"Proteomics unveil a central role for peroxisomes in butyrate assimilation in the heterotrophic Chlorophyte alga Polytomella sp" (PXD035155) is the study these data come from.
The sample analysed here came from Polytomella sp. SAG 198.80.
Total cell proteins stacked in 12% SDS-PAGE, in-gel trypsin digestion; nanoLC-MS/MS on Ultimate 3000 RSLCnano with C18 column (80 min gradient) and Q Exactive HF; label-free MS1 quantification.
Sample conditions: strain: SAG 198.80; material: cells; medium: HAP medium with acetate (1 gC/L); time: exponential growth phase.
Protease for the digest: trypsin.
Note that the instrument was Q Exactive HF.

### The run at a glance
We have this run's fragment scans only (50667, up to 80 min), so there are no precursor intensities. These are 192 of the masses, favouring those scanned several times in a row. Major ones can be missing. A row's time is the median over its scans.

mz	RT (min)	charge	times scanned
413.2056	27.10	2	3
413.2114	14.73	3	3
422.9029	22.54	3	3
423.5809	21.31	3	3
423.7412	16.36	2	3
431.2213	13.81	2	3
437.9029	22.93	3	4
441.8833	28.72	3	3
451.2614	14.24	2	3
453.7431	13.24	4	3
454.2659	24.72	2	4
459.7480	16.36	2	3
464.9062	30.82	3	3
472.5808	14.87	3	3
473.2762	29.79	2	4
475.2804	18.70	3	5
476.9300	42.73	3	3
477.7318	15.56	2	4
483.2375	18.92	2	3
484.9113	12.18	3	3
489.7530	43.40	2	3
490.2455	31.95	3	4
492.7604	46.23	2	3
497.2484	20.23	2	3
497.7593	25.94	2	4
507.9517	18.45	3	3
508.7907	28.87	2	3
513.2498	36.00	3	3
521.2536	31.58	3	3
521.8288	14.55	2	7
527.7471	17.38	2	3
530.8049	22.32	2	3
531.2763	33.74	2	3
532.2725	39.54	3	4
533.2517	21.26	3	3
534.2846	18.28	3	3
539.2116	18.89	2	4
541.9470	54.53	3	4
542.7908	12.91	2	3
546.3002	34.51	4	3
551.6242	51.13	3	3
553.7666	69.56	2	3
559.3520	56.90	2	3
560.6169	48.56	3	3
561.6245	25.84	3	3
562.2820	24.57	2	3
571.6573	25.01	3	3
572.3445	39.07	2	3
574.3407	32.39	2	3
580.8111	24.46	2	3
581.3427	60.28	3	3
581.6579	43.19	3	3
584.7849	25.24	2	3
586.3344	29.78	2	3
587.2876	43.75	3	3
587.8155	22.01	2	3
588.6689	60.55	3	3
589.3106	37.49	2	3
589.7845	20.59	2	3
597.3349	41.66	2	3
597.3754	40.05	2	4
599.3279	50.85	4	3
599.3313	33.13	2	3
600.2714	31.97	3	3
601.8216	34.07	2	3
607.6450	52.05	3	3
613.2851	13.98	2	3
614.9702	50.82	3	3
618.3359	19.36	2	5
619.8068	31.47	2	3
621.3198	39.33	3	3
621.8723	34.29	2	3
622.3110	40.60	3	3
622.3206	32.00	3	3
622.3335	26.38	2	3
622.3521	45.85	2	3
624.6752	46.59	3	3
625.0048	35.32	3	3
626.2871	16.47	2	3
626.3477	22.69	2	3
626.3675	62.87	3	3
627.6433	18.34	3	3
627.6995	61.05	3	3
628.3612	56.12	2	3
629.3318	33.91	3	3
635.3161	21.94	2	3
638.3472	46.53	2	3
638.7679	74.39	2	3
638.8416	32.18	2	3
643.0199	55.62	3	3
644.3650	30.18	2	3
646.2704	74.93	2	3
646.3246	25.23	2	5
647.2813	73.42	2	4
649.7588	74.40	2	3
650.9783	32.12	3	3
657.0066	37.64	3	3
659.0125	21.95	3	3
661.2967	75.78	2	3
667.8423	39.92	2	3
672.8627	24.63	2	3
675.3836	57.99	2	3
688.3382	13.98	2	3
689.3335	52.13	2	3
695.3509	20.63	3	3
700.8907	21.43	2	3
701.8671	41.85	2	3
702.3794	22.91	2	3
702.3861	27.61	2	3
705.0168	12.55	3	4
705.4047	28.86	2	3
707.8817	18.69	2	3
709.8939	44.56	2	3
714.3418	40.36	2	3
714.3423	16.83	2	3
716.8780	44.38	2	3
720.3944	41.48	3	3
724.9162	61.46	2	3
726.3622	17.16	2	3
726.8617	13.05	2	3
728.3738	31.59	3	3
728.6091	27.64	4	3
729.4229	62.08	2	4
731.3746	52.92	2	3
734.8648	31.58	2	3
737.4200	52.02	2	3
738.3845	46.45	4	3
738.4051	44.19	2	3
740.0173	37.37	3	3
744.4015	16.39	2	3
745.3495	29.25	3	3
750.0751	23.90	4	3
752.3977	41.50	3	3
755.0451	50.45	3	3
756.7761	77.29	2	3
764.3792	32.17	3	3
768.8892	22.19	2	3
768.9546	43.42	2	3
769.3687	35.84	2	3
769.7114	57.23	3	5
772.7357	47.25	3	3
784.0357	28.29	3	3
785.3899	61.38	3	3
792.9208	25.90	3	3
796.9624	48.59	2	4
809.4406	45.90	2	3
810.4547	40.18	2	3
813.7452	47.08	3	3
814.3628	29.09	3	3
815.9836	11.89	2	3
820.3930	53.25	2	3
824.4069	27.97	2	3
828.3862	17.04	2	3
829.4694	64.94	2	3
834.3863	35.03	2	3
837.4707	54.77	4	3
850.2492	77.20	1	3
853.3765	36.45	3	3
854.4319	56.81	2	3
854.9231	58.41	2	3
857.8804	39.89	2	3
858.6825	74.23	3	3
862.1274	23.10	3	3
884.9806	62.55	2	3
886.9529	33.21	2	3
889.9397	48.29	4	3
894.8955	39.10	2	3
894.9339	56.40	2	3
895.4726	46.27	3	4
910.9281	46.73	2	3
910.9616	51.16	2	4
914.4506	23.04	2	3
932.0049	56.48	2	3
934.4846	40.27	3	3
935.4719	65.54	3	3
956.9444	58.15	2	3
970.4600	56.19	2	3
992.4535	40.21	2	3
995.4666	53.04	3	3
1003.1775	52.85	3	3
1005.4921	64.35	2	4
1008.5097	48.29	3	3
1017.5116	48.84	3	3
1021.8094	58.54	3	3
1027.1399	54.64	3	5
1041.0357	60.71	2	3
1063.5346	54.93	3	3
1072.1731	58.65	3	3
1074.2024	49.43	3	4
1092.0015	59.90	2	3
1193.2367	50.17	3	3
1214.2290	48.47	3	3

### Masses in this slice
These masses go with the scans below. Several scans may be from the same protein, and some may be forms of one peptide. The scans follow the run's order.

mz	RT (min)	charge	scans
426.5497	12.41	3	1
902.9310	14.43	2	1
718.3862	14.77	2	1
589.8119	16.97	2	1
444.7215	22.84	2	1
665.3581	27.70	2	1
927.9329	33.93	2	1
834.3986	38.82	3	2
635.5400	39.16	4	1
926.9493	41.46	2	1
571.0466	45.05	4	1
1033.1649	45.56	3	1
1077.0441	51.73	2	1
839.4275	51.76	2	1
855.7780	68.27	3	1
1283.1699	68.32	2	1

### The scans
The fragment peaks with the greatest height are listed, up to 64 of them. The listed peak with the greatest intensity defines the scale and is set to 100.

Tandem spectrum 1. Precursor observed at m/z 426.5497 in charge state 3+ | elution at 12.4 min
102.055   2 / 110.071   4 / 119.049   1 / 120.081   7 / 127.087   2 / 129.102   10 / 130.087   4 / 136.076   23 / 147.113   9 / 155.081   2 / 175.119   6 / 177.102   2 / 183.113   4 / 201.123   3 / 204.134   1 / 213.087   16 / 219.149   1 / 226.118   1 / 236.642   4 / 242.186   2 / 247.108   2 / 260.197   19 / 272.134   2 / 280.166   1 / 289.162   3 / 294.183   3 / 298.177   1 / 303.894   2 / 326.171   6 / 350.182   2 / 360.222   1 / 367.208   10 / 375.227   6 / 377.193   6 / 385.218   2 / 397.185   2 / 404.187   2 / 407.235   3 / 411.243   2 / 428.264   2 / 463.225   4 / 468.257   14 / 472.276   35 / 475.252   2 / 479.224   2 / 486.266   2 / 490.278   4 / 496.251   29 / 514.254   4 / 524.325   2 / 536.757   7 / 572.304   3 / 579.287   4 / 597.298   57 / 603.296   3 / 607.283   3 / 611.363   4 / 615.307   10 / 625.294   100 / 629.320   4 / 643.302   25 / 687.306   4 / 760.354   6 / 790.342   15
Peak identities: 102.055 a1; 129.102 y1-H2O; 130.087 y1-NH3; 136.076 Imm-Y; 147.113 y1; 201.123 a2; 213.087 PD internal; 236.642 y4 2+; 242.186 y2-H2O; 260.197 y2; 326.171 PDI internal; 367.208 b3-H2O; 375.227 y3; 385.218 b3; 472.276 y4; 496.251 b4-H2O; 615.307 a5; 625.294 b5-H2O; 643.302 b5
Best hit: EVREEYPDIK (99%)
From: Isopropylmalate dehydrogenase-like domain-containing protein (PPAR00522_LOCUS17778, A0A7S0VFD1, Polytomella parva)

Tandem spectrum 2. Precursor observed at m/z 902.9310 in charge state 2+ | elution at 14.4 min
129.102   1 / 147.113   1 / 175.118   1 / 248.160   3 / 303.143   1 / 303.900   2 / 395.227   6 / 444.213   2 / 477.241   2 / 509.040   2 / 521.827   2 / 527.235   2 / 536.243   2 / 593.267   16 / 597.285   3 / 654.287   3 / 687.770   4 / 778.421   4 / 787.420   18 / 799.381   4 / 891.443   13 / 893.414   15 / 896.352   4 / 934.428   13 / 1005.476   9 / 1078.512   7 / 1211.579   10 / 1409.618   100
Peak identities: 129.102 y1-H2O; 147.113 y1; 248.160 y2; 303.143 b2-NH3; 395.227 y3; 593.267 b5; 597.285 y5; 799.381 y7; 893.414 prec-H2O 2+; 934.428 b9; 1005.476 b10; 1211.579 y12; 1409.618 b14
Best hit: YRTGDLGGNATTSDFTK at M+1 (90%)
From: Isopropylmalate dehydrogenase-like domain-containing protein (PPAR00522_LOCUS17778, A0A7S0VFD1, Polytomella parva)

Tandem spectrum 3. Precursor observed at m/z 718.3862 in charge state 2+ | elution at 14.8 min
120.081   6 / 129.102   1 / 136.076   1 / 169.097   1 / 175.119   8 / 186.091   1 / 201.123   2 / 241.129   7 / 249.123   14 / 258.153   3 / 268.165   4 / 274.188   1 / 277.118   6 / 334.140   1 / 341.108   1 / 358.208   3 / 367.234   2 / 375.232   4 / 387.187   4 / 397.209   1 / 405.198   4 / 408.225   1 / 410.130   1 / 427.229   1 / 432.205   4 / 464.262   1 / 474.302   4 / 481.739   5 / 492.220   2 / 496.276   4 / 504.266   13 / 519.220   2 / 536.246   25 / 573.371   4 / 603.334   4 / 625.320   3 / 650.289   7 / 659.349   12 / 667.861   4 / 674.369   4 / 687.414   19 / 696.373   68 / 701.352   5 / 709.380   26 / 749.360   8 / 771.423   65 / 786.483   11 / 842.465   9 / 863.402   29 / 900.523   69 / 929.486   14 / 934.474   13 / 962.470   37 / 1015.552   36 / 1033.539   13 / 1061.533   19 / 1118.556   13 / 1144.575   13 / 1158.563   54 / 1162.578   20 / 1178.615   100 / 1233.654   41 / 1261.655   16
Peak identities: 136.076 Imm-Y; 175.119 y1; 201.123 VT internal; 241.129 b2-NH3; 258.153 b2; 274.188 y2; 358.208 y3-NH3; 375.232 y3; 427.229 NVNV internal; 432.205 b7 2+; 474.302 y4; 481.739 b8 2+; 519.220 b4-NH3; 536.246 b4; 573.371 y5; 650.289 b5; 659.349 y11-NH3 2+; 667.861 y11 2+; 687.414 y6; 709.380 prec-H2O 2+; 749.360 b6; 786.483 y7; 863.402 b7; 900.523 y8; 934.474 a8; 962.470 b8; 1015.552 y9; 1033.539 a9; 1061.533 b9; 1144.575 b10-H2O; 1162.578 b10; 1178.615 y10; 1233.654 a11; 1261.655 b11
Best hit: TRYDNVNVVTVR (99%)
From: Isopropylmalate dehydrogenase-like domain-containing protein (PPAR00522_LOCUS17778, A0A7S0VFD1, Polytomella parva)
Looks chimeric with: FEGGDSAPAVVEEK (2+, m/z 717.84): 277.118 b2; 334.140 b3; 405.198 y3; 504.266 y4; 603.334 y5; 674.369 y6; 771.423 y7; 842.465 y8; 1158.563 y12

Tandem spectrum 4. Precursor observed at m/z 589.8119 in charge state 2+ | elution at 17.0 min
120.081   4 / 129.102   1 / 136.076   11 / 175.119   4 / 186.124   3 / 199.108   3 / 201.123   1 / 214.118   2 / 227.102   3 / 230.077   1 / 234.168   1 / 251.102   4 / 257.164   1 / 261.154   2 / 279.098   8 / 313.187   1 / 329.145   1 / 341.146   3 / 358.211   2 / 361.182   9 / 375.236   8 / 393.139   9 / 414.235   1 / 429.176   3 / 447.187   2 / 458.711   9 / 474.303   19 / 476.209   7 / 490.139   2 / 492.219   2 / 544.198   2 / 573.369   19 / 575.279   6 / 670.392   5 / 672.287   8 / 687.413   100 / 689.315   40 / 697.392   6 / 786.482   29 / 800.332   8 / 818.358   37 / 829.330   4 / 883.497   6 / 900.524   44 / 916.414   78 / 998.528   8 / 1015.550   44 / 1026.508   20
Compared with scan 3, the neutral mass is about 257.15 Da lighter. Shared peaks include that scan's y1, y3, y4, y5, y6, y7, y8 and y9. Moved by the same mass: scan 3's b4 to 279.098 (b2 here), b5 to 393.139 (b3 here).
Peak identities: 136.076 Imm-Y; 175.119 y1; 186.124 NV-CO internal; 201.123 VT internal; 214.118 NV internal; 230.077 DN internal; 251.102 a2; 257.164 y2-NH3; 279.098 b2; 313.187 VNV internal; 329.145 DNV internal; 358.211 y3-NH3; 375.236 y3; 393.139 b3; 414.235 NVVT internal; 474.303 y4; 573.369 y5; 670.392 y6-NH3; 687.413 y6; 786.482 y7; 883.497 y8-NH3; 900.524 y8; 998.528 y9-NH3; 1015.550 y9
Best hit: YDNVNVVTVR (99%)
From: Isopropylmalate dehydrogenase-like domain-containing protein (PPAR00522_LOCUS17778, A0A7S0VFD1, Polytomella parva)

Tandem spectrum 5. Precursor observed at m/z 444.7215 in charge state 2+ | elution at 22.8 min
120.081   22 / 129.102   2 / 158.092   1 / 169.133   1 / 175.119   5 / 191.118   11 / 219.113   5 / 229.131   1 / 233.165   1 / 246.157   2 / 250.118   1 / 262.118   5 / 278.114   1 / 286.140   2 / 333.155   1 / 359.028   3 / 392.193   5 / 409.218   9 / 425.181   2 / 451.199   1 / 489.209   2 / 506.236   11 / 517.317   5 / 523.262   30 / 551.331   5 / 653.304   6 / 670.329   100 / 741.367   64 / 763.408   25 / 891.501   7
Peak identities: 120.081 Imm-F; 158.092 y1-NH3; 175.119 y1; 191.118 a2; 219.113 b2; 229.131 y2-NH3; 246.157 y2; 250.118 NY-CO internal; 262.118 FN internal; 278.114 NY internal; 333.155 AFN internal; 392.193 y3-NH3; 409.218 y3; 425.181 FNY internal; 506.236 y4-NH3; 523.262 y4; 653.304 y5-NH3; 670.329 y5; 741.367 y6
Best hit: FAFNYAR (99%)
From: Isopropylmalate dehydrogenase-like domain-containing protein (PPAR00522_LOCUS17778, A0A7S0VFD1, Polytomella parva)

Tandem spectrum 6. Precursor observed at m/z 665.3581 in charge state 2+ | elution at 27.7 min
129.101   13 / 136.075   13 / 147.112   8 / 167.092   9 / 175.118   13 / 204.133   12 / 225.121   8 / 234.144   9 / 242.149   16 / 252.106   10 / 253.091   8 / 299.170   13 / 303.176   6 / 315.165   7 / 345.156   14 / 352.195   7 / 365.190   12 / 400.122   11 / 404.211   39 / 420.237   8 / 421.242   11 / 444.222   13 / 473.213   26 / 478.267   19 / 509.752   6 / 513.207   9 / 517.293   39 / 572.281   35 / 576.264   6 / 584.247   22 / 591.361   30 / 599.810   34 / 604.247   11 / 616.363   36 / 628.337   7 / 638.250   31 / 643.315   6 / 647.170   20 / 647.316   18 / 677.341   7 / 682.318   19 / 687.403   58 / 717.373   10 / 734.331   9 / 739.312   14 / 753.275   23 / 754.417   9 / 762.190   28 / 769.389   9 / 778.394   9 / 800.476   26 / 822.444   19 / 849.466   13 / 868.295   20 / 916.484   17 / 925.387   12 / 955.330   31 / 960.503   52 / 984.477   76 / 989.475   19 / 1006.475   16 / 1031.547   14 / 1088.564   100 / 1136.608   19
Peak identities: 129.101 y1-H2O; 147.112 y1; 204.133 y2; 225.121 b2-NH3; 242.149 b2; 299.170 b3; 315.165 y3-H2O; 345.156 AC[Carbamidomethyl]L internal; 352.195 b4-H2O; 404.211 y4; 444.222 C[Carbamidomethyl]LAV internal; 513.207 b5-NH3; 517.293 y5; 599.810 y12-H2O 2+; 616.363 y6; 643.315 b6; 687.403 y7; 800.476 y8; 960.503 y9; 1031.547 y10; 1088.564 y11
Best hit: IQGAC[Carbamidomethyl]LAVIAEGK (99%)
From: Isopropylmalate dehydrogenase-like domain-containing protein (PPAR00522_LOCUS17778, A0A7S0VFD1, Polytomella parva)

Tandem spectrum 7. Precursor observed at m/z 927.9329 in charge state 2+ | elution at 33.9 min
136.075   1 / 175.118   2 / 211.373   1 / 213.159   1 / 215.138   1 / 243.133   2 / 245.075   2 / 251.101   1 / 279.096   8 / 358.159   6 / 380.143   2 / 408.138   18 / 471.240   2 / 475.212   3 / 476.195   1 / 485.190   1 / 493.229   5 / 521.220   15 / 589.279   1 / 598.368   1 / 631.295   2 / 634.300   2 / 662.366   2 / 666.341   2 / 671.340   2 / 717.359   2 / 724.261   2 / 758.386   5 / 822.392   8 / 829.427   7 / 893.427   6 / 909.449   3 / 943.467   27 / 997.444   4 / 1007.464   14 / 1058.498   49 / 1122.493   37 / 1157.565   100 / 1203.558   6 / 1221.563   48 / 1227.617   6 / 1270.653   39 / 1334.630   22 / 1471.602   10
Peak identities: 136.075 Imm-Y; 175.118 y1; 213.159 IV internal; 215.138 EL-CO internal; 243.133 EL internal; 245.075 DE internal; 251.101 a2; 279.096 b2; 358.159 DEL internal; 380.143 a3; 408.138 b3; 471.240 DELI internal; 493.229 a4; 521.220 b4; 634.300 b5; 662.366 y5; 822.392 y6; 829.427 y7-CH4SO; 893.427 y7; 943.467 y8-CH4SO; 1007.464 y8; 1058.498 y9-CH4SO; 1122.493 y9; 1157.565 y10-CH4SO; 1203.558 y10-H2O; 1221.563 y10; 1270.653 y11-CH4SO
Best hit: YDELIVDNAC[Carbamidomethyl]M[Oxidation]QLVR (99%)
From: Isopropylmalate dehydrogenase-like domain-containing protein (PPAR00522_LOCUS17778, A0A7S0VFD1, Polytomella parva)

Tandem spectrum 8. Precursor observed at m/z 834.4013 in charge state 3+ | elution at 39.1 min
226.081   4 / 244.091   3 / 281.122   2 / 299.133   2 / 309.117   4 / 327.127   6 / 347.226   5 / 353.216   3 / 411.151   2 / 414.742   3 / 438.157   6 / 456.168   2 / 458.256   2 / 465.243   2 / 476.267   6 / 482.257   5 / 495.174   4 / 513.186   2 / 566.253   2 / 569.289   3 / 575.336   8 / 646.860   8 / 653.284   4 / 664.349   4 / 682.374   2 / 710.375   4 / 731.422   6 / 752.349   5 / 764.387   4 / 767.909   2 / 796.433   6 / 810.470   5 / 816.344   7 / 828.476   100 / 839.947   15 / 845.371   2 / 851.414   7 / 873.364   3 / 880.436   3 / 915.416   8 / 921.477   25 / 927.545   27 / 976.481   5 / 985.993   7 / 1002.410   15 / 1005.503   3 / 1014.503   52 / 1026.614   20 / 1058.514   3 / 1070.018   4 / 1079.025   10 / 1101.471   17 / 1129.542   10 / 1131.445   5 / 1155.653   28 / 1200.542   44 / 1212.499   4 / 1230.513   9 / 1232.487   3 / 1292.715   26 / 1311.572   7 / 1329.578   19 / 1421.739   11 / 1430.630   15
Peak identities: 226.081 b2-H2O; 244.091 b2; 327.127 b3-H2O; 347.226 y3; 353.216 VVPG internal; 414.742 y8 2+; 456.168 b4-H2O; 458.256 y4-H2O; 465.243 HEVV internal; 476.267 y4; 482.257 PGVVE internal; 513.186 b5-H2O; 569.289 PGVVES internal; 575.336 y5; 646.860 y12 2+; 731.422 y7; 796.433 y15 2+; 810.470 y8-H2O; 828.476 y8; 839.947 y16 2+; 921.477 y17 2+; 927.545 y9; 985.993 y18 2+; 1005.503 y19-H2O 2+; 1014.503 y19 2+; 1026.614 y10; 1070.018 y20-H2O 2+; 1079.025 y20 2+; 1129.542 y21 2+; 1155.653 y11; 1292.715 y12; 1421.739 y13
Best hit: ENTEGEYSGLEHEVVPGVVESLK (99%)
From: Isopropylmalate dehydrogenase-like domain-containing protein (PPAR00522_LOCUS17778, A0A7S0VFD1, Polytomella parva)

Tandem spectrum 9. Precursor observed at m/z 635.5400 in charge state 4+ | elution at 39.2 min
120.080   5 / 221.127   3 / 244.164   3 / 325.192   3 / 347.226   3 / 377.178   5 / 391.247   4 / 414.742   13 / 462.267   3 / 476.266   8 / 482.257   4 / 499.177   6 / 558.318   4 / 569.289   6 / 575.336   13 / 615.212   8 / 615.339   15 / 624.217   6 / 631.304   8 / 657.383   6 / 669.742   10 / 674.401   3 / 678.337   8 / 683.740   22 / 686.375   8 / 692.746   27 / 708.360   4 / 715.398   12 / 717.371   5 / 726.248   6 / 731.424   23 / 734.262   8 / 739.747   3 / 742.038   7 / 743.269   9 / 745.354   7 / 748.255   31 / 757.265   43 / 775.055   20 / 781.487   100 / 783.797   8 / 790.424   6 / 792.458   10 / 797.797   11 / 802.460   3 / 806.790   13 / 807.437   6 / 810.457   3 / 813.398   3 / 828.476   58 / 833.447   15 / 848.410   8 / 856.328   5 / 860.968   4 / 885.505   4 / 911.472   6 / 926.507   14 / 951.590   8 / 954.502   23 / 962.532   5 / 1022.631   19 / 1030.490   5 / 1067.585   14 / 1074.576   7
Peak identities: 347.226 y3; 414.742 y8 2+; 476.266 y4; 482.257 PGVVE internal; 569.289 PGVVES internal; 575.336 y5; 657.383 y6-NH3; 674.401 y6; 683.740 b12-H2O 2+; 692.746 b12 2+; 731.424 y7; 748.255 b13-H2O 2+; 757.265 b13 2+; 797.797 b14-H2O 2+; 806.790 b14 2+; 810.457 y8-H2O; 828.476 y8; 856.328 b15 2+
Best hit: ENTEGEYSGLEHEVVPGVVESLK + a calcium ion in place of two protons (+37.947 Da) (site open) (40%)
From: Isopropylmalate dehydrogenase-like domain-containing protein (PPAR00522_LOCUS17778, A0A7S0VFD1, Polytomella parva), if the peptide is right

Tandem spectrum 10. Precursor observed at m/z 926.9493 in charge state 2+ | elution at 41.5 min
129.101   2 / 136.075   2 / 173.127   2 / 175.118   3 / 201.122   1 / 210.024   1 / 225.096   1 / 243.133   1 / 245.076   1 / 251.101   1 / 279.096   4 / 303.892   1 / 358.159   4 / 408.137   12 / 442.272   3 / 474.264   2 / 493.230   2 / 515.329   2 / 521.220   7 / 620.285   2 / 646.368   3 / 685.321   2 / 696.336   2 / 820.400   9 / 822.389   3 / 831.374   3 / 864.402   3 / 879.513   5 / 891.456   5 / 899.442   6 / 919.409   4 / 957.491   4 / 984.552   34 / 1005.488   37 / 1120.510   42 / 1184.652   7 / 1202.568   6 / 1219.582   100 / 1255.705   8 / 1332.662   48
Relative to scan 7, the neutral mass is about 1.97 Da lighter. Shared peaks include scan 7's b2, b3, b4 and y1. Shifted by that mass: scan 7's y7 to 891.456, y8 to 1005.488, y9 to 1120.510, y10 to 1219.582.
Peak identities: 136.075 Imm-Y; 175.118 y1; 243.133 EL internal; 245.076 DE internal; 251.101 a2; 279.096 b2; 358.159 DEL internal; 408.137 b3; 515.329 y4; 521.220 b4; 646.368 y5; 820.400 y6; 891.456 y7; 1005.488 y8; 1120.510 y9; 1202.568 y10-NH3; 1219.582 y10; 1332.662 y11
Best hit: YDELIVDNAC[Propionamide]MQLVR (75%)
From: Isopropylmalate dehydrogenase-like domain-containing protein (PPAR00522_LOCUS17778, A0A7S0VFD1, Polytomella parva), if the peptide is right

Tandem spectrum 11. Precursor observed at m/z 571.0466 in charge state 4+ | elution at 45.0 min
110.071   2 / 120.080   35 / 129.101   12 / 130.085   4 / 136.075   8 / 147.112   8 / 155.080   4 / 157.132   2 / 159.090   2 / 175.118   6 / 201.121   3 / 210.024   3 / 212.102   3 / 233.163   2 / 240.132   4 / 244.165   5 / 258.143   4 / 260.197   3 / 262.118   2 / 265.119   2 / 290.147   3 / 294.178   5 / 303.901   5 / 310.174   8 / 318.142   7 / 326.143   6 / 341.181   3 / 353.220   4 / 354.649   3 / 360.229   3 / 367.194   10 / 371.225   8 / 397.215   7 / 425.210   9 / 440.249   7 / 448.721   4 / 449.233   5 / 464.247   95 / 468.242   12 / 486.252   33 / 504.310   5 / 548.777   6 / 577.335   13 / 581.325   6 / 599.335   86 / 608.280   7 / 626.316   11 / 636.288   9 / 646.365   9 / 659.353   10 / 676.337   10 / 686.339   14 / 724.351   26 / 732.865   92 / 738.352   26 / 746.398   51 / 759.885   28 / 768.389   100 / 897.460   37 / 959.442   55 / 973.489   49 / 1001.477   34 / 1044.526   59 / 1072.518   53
Peak identities: 120.080 Imm-F; 129.101 y1-H2O; 130.085 y1-NH3; 136.075 Imm-Y; 147.112 y1; 155.080 PG internal; 240.132 b2-H2O; 258.143 b2; 262.118 FN internal; 310.174 y2; 318.142 PGY internal; 353.220 b3-H2O; 367.194 y3; 371.225 b3; 464.247 y4; 468.242 b4-H2O; 486.252 b4; 577.335 y5; 581.325 b5-H2O; 599.335 b5; 626.316 y10 2+; 724.351 y12-NH3 2+; 732.865 y12 2+; 746.398 b6; 768.389 y13 2+
Best hit: KELDLFANVRPC[Carbamidomethyl]FNLPGYK (99%)
From: Isopropylmalate dehydrogenase-like domain-containing protein (PPAR00522_LOCUS17778, A0A7S0VFD1, Polytomella parva)

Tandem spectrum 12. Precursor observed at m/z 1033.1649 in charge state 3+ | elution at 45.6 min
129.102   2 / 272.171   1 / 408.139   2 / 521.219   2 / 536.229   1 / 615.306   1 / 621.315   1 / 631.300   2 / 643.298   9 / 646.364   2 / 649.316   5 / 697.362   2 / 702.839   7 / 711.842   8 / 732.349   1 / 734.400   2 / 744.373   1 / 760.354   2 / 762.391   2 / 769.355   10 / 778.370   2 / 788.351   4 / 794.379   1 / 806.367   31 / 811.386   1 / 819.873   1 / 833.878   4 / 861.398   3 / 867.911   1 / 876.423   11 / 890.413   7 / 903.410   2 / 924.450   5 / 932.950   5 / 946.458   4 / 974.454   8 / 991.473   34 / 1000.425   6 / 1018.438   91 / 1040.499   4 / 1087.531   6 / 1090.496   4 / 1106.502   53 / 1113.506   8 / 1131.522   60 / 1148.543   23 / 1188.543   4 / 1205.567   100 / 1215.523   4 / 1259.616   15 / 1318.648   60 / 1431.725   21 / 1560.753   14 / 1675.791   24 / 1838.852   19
Peak identities: 408.139 YDE internal; 521.219 YDEL internal; 536.229 KYDE internal; 615.306 a5; 643.298 b5; 646.364 y5; 702.839 b11-H2O 2+; 711.842 b11 2+; 732.349 PDIKYD internal; 760.354 b12-H2O 2+; 769.355 b12 2+; 778.370 a6; 788.351 b6-H2O; 806.367 b6; 833.878 b13 2+; 890.413 b14 2+; 903.410 b7; 974.454 y8-NH3; 991.473 y8; 1000.425 b8-H2O; 1018.438 b8; 1106.502 y9; 1113.506 b9-H2O; 1131.522 b9; 1188.543 y10-NH3; 1205.567 y10; 1259.616 b10; 1318.648 y11; 1431.725 y12; 1675.791 y14; 1838.852 y15
Best hit: EVREEYPDIKYDELIVDNAC[Carbamidomethyl]MQLVR (99%)
From: Isopropylmalate dehydrogenase-like domain-containing protein (PPAR00522_LOCUS17778, A0A7S0VFD1, Polytomella parva)

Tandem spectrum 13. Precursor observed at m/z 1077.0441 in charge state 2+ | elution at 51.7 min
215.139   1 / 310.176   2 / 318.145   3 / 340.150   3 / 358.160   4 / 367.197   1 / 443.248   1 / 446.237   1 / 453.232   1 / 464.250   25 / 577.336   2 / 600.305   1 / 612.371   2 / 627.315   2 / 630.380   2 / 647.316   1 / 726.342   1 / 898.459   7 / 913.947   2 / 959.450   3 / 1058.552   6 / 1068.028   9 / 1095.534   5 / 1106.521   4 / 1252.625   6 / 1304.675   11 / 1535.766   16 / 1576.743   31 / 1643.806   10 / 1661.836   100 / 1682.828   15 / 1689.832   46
Compared with scan 11, the neutral mass is about 128.08 Da lighter. Shared peaks include that scan's y2, y3, y4 and y5. Moved by the same mass: that scan's b4 to 358.160 (b3 here).
Peak identities: 215.139 a2; 310.176 y2; 318.145 PGY internal; 340.150 b3-H2O; 358.160 b3; 367.197 y3; 446.237 y4-H2O; 453.232 b4-H2O; 464.250 y4; 577.336 y5; 600.305 b5-H2O; 898.459 y15 2+; 913.947 b16-NH3 2+; 1058.552 b9; 1068.028 prec-H2O 2+; 1095.534 y9; 1535.766 y13; 1576.743 b13; 1661.836 a14; 1682.828 y14; 1689.832 b14
Best hit: ELDLFANVRPC[Carbamidomethyl]FNLPGYK (90%)
From: Isopropylmalate dehydrogenase-like domain-containing protein (PPAR00522_LOCUS17778, A0A7S0VFD1, Polytomella parva)

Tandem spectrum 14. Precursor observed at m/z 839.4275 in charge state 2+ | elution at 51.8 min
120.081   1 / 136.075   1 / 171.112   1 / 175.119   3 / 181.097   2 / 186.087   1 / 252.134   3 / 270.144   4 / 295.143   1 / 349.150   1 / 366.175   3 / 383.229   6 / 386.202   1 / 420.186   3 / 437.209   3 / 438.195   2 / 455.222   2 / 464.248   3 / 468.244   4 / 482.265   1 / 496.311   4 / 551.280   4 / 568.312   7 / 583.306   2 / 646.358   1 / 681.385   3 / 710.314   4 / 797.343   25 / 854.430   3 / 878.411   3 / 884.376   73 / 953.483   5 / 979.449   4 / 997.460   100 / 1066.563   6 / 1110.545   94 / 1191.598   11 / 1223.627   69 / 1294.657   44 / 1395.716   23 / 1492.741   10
Peak identities: 175.119 y1; 186.087 b2; 252.134 PTA-H2O internal; 270.144 PTA internal; 366.175 b4-H2O; 383.229 PTAL internal; 437.209 b5-H2O; 438.195 b5-NH3; 455.222 b5; 496.311 PTALL internal; 551.280 b6-NH3; 568.312 b6; 681.385 b7; 710.314 y5; 797.343 y6; 884.376 y7; 979.449 y8-H2O; 997.460 y8; 1110.545 y9; 1223.627 y10; 1294.657 y11; 1395.716 y12
Best hit: ANPTALLLSSC[Carbamidomethyl]MMLR (99%)
From: Isopropylmalate dehydrogenase-like domain-containing protein (PPAR00522_LOCUS17778, A0A7S0VFD1, Polytomella parva)

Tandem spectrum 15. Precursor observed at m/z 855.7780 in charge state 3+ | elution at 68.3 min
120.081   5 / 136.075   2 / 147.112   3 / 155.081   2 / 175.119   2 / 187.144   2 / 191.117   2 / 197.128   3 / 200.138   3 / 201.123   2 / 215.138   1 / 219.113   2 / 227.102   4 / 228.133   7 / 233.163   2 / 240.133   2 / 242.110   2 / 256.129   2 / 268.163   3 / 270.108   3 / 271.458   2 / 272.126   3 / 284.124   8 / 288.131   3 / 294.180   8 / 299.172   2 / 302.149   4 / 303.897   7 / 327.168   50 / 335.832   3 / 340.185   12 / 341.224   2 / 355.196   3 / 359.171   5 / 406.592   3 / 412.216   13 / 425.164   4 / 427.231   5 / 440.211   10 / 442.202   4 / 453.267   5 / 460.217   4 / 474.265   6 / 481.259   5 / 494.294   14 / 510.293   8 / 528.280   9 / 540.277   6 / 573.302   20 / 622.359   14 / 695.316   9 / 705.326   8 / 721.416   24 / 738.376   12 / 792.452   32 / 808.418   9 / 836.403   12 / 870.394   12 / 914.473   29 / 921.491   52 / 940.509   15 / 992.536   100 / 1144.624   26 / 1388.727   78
Peak identities: 120.081 Imm-F; 147.112 y1; 155.081 PG internal; 187.144 TL-CO internal; 191.117 a2; 197.128 TL-H2O internal; 200.138 VQ-CO internal; 201.123 SI internal; 215.138 TL internal; 219.113 b2; 227.102 PE internal; 228.133 VQ internal; 268.163 IGP internal; 270.108 PGD internal; 284.124 GPE internal; 288.131 b3-H2O; 294.180 y2; 299.172 AVQ internal; 302.149 FPG internal; 340.185 PEI internal; 359.171 b4-H2O; 440.211 PGDGI internal; 460.217 b5-H2O; 494.294 y4; 573.302 b6-H2O; 622.359 y5; 721.416 y6; 738.376 b7; 792.452 y7; 914.473 y18 2+; 921.491 y8; 992.536 y9; 1388.727 y13
Best hit: AFSATLFPGDGIGPEIAEAVQSIFK (90%)
From: Isopropylmalate dehydrogenase-like domain-containing protein (PPAR00522_LOCUS17778, A0A7S0VFD1, Polytomella parva)

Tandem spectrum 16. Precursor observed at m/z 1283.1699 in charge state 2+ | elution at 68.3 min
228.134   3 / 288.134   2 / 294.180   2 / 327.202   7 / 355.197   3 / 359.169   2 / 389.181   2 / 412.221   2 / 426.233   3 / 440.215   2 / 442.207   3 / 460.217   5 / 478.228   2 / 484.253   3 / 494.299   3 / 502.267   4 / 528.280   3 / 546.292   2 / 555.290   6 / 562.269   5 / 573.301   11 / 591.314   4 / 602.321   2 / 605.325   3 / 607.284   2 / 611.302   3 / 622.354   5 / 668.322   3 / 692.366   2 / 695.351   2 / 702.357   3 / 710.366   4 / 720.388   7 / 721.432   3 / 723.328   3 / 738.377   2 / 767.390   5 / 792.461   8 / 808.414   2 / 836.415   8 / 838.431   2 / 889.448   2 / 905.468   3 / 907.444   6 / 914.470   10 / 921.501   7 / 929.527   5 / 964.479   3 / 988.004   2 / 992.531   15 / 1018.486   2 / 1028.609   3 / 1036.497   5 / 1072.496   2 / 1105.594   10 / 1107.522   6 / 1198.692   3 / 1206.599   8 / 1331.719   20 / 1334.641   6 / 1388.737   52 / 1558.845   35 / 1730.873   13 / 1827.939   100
The same neutral mass as scan 15, at another charge and at about the same time. The peaks in common include scan 15's y4, y5, y6, y7, y8, y9, y13 and y18 2+.
Peak identities: 228.134 VQ internal; 288.134 b3-H2O; 294.180 y2; 359.169 b4-H2O; 440.215 PGDGI internal; 460.217 b5-H2O; 478.228 b5; 494.299 y4; 573.301 b6-H2O; 591.314 b6; 605.325 y5-NH3; 611.302 PEIAEA internal; 622.354 y5; 721.432 y6; 738.377 b7; 792.461 y7; 905.468 y18-H2O 2+; 914.470 y18 2+; 921.501 y8; 988.004 y19 2+; 992.531 y9; 1331.719 y12; 1388.737 y13; 1558.845 y15; 1730.873 y17; 1827.939 y18
Best hit: AFSATLFPGDGIGPEIAEAVQSIFK (99%)
From: Isopropylmalate dehydrogenase-like domain-containing protein (PPAR00522_LOCUS17778, A0A7S0VFD1, Polytomella parva)

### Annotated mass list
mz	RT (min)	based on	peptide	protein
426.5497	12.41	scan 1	EVREEYPDIK	Isopropylmalate dehydrogenase-like domain-containing protein (A0A7S0VFD1)
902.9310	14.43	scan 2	YRTGDLGGNATTSDFTK at M+1	Isopropylmalate dehydrogenase-like domain-containing protein (A0A7S0VFD1)
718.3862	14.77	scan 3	TRYDNVNVVTVR	Isopropylmalate dehydrogenase-like domain-containing protein (A0A7S0VFD1)
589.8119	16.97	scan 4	YDNVNVVTVR	Isopropylmalate dehydrogenase-like domain-containing protein (A0A7S0VFD1)
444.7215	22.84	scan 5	FAFNYAR	Isopropylmalate dehydrogenase-like domain-containing protein (A0A7S0VFD1)
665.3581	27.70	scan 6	IQGAC[Carbamidomethyl]LAVIAEGK	Isopropylmalate dehydrogenase-like domain-containing protein (A0A7S0VFD1)
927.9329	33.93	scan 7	YDELIVDNAC[Carbamidomethyl]M[Oxidation]QLVR	Isopropylmalate dehydrogenase-like domain-containing protein (A0A7S0VFD1)
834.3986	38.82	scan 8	ENTEGEYSGLEHEVVPGVVESLK	Isopropylmalate dehydrogenase-like domain-containing protein (A0A7S0VFD1)
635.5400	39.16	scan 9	ENTEGEYSGLEHEVVPGVVESLK and a calcium ion in place of two protons (+37.947 Da), position not fixed by the fragments (only a guess)	Isopropylmalate dehydrogenase-like domain-containing protein (A0A7S0VFD1), if the peptide is right
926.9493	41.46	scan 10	YDELIVDNAC[Propionamide]MQLVR (uncertain)	Isopropylmalate dehydrogenase-like domain-containing protein (A0A7S0VFD1), if the peptide is right
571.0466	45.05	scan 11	KELDLFANVRPC[Carbamidomethyl]FNLPGYK	Isopropylmalate dehydrogenase-like domain-containing protein (A0A7S0VFD1)
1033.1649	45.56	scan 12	EVREEYPDIKYDELIVDNAC[Carbamidomethyl]MQLVR	Isopropylmalate dehydrogenase-like domain-containing protein (A0A7S0VFD1)
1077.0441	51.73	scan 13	ELDLFANVRPC[Carbamidomethyl]FNLPGYK	Isopropylmalate dehydrogenase-like domain-containing protein (A0A7S0VFD1)
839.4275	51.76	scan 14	ANPTALLLSSC[Carbamidomethyl]MMLR	Isopropylmalate dehydrogenase-like domain-containing protein (A0A7S0VFD1)
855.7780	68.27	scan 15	AFSATLFPGDGIGPEIAEAVQSIFK	Isopropylmalate dehydrogenase-like domain-containing protein (A0A7S0VFD1)
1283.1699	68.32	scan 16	AFSATLFPGDGIGPEIAEAVQSIFK	Isopropylmalate dehydrogenase-like domain-containing protein (A0A7S0VFD1)

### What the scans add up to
- Scans 1, 2, 3, 4, 5, 6, 7, 8, 11, 12, 13, 14, 15 and 16: 13 peptides of Isopropylmalate dehydrogenase-like domain-containing protein (PPAR00522_LOCUS17778, A0A7S0VFD1, Polytomella parva). These scans cover residues 28-52, 113-166, 179-185, 214-238, 299-313 and 324-353 of its 359 residues. Scans 9 and 10 may belong here too.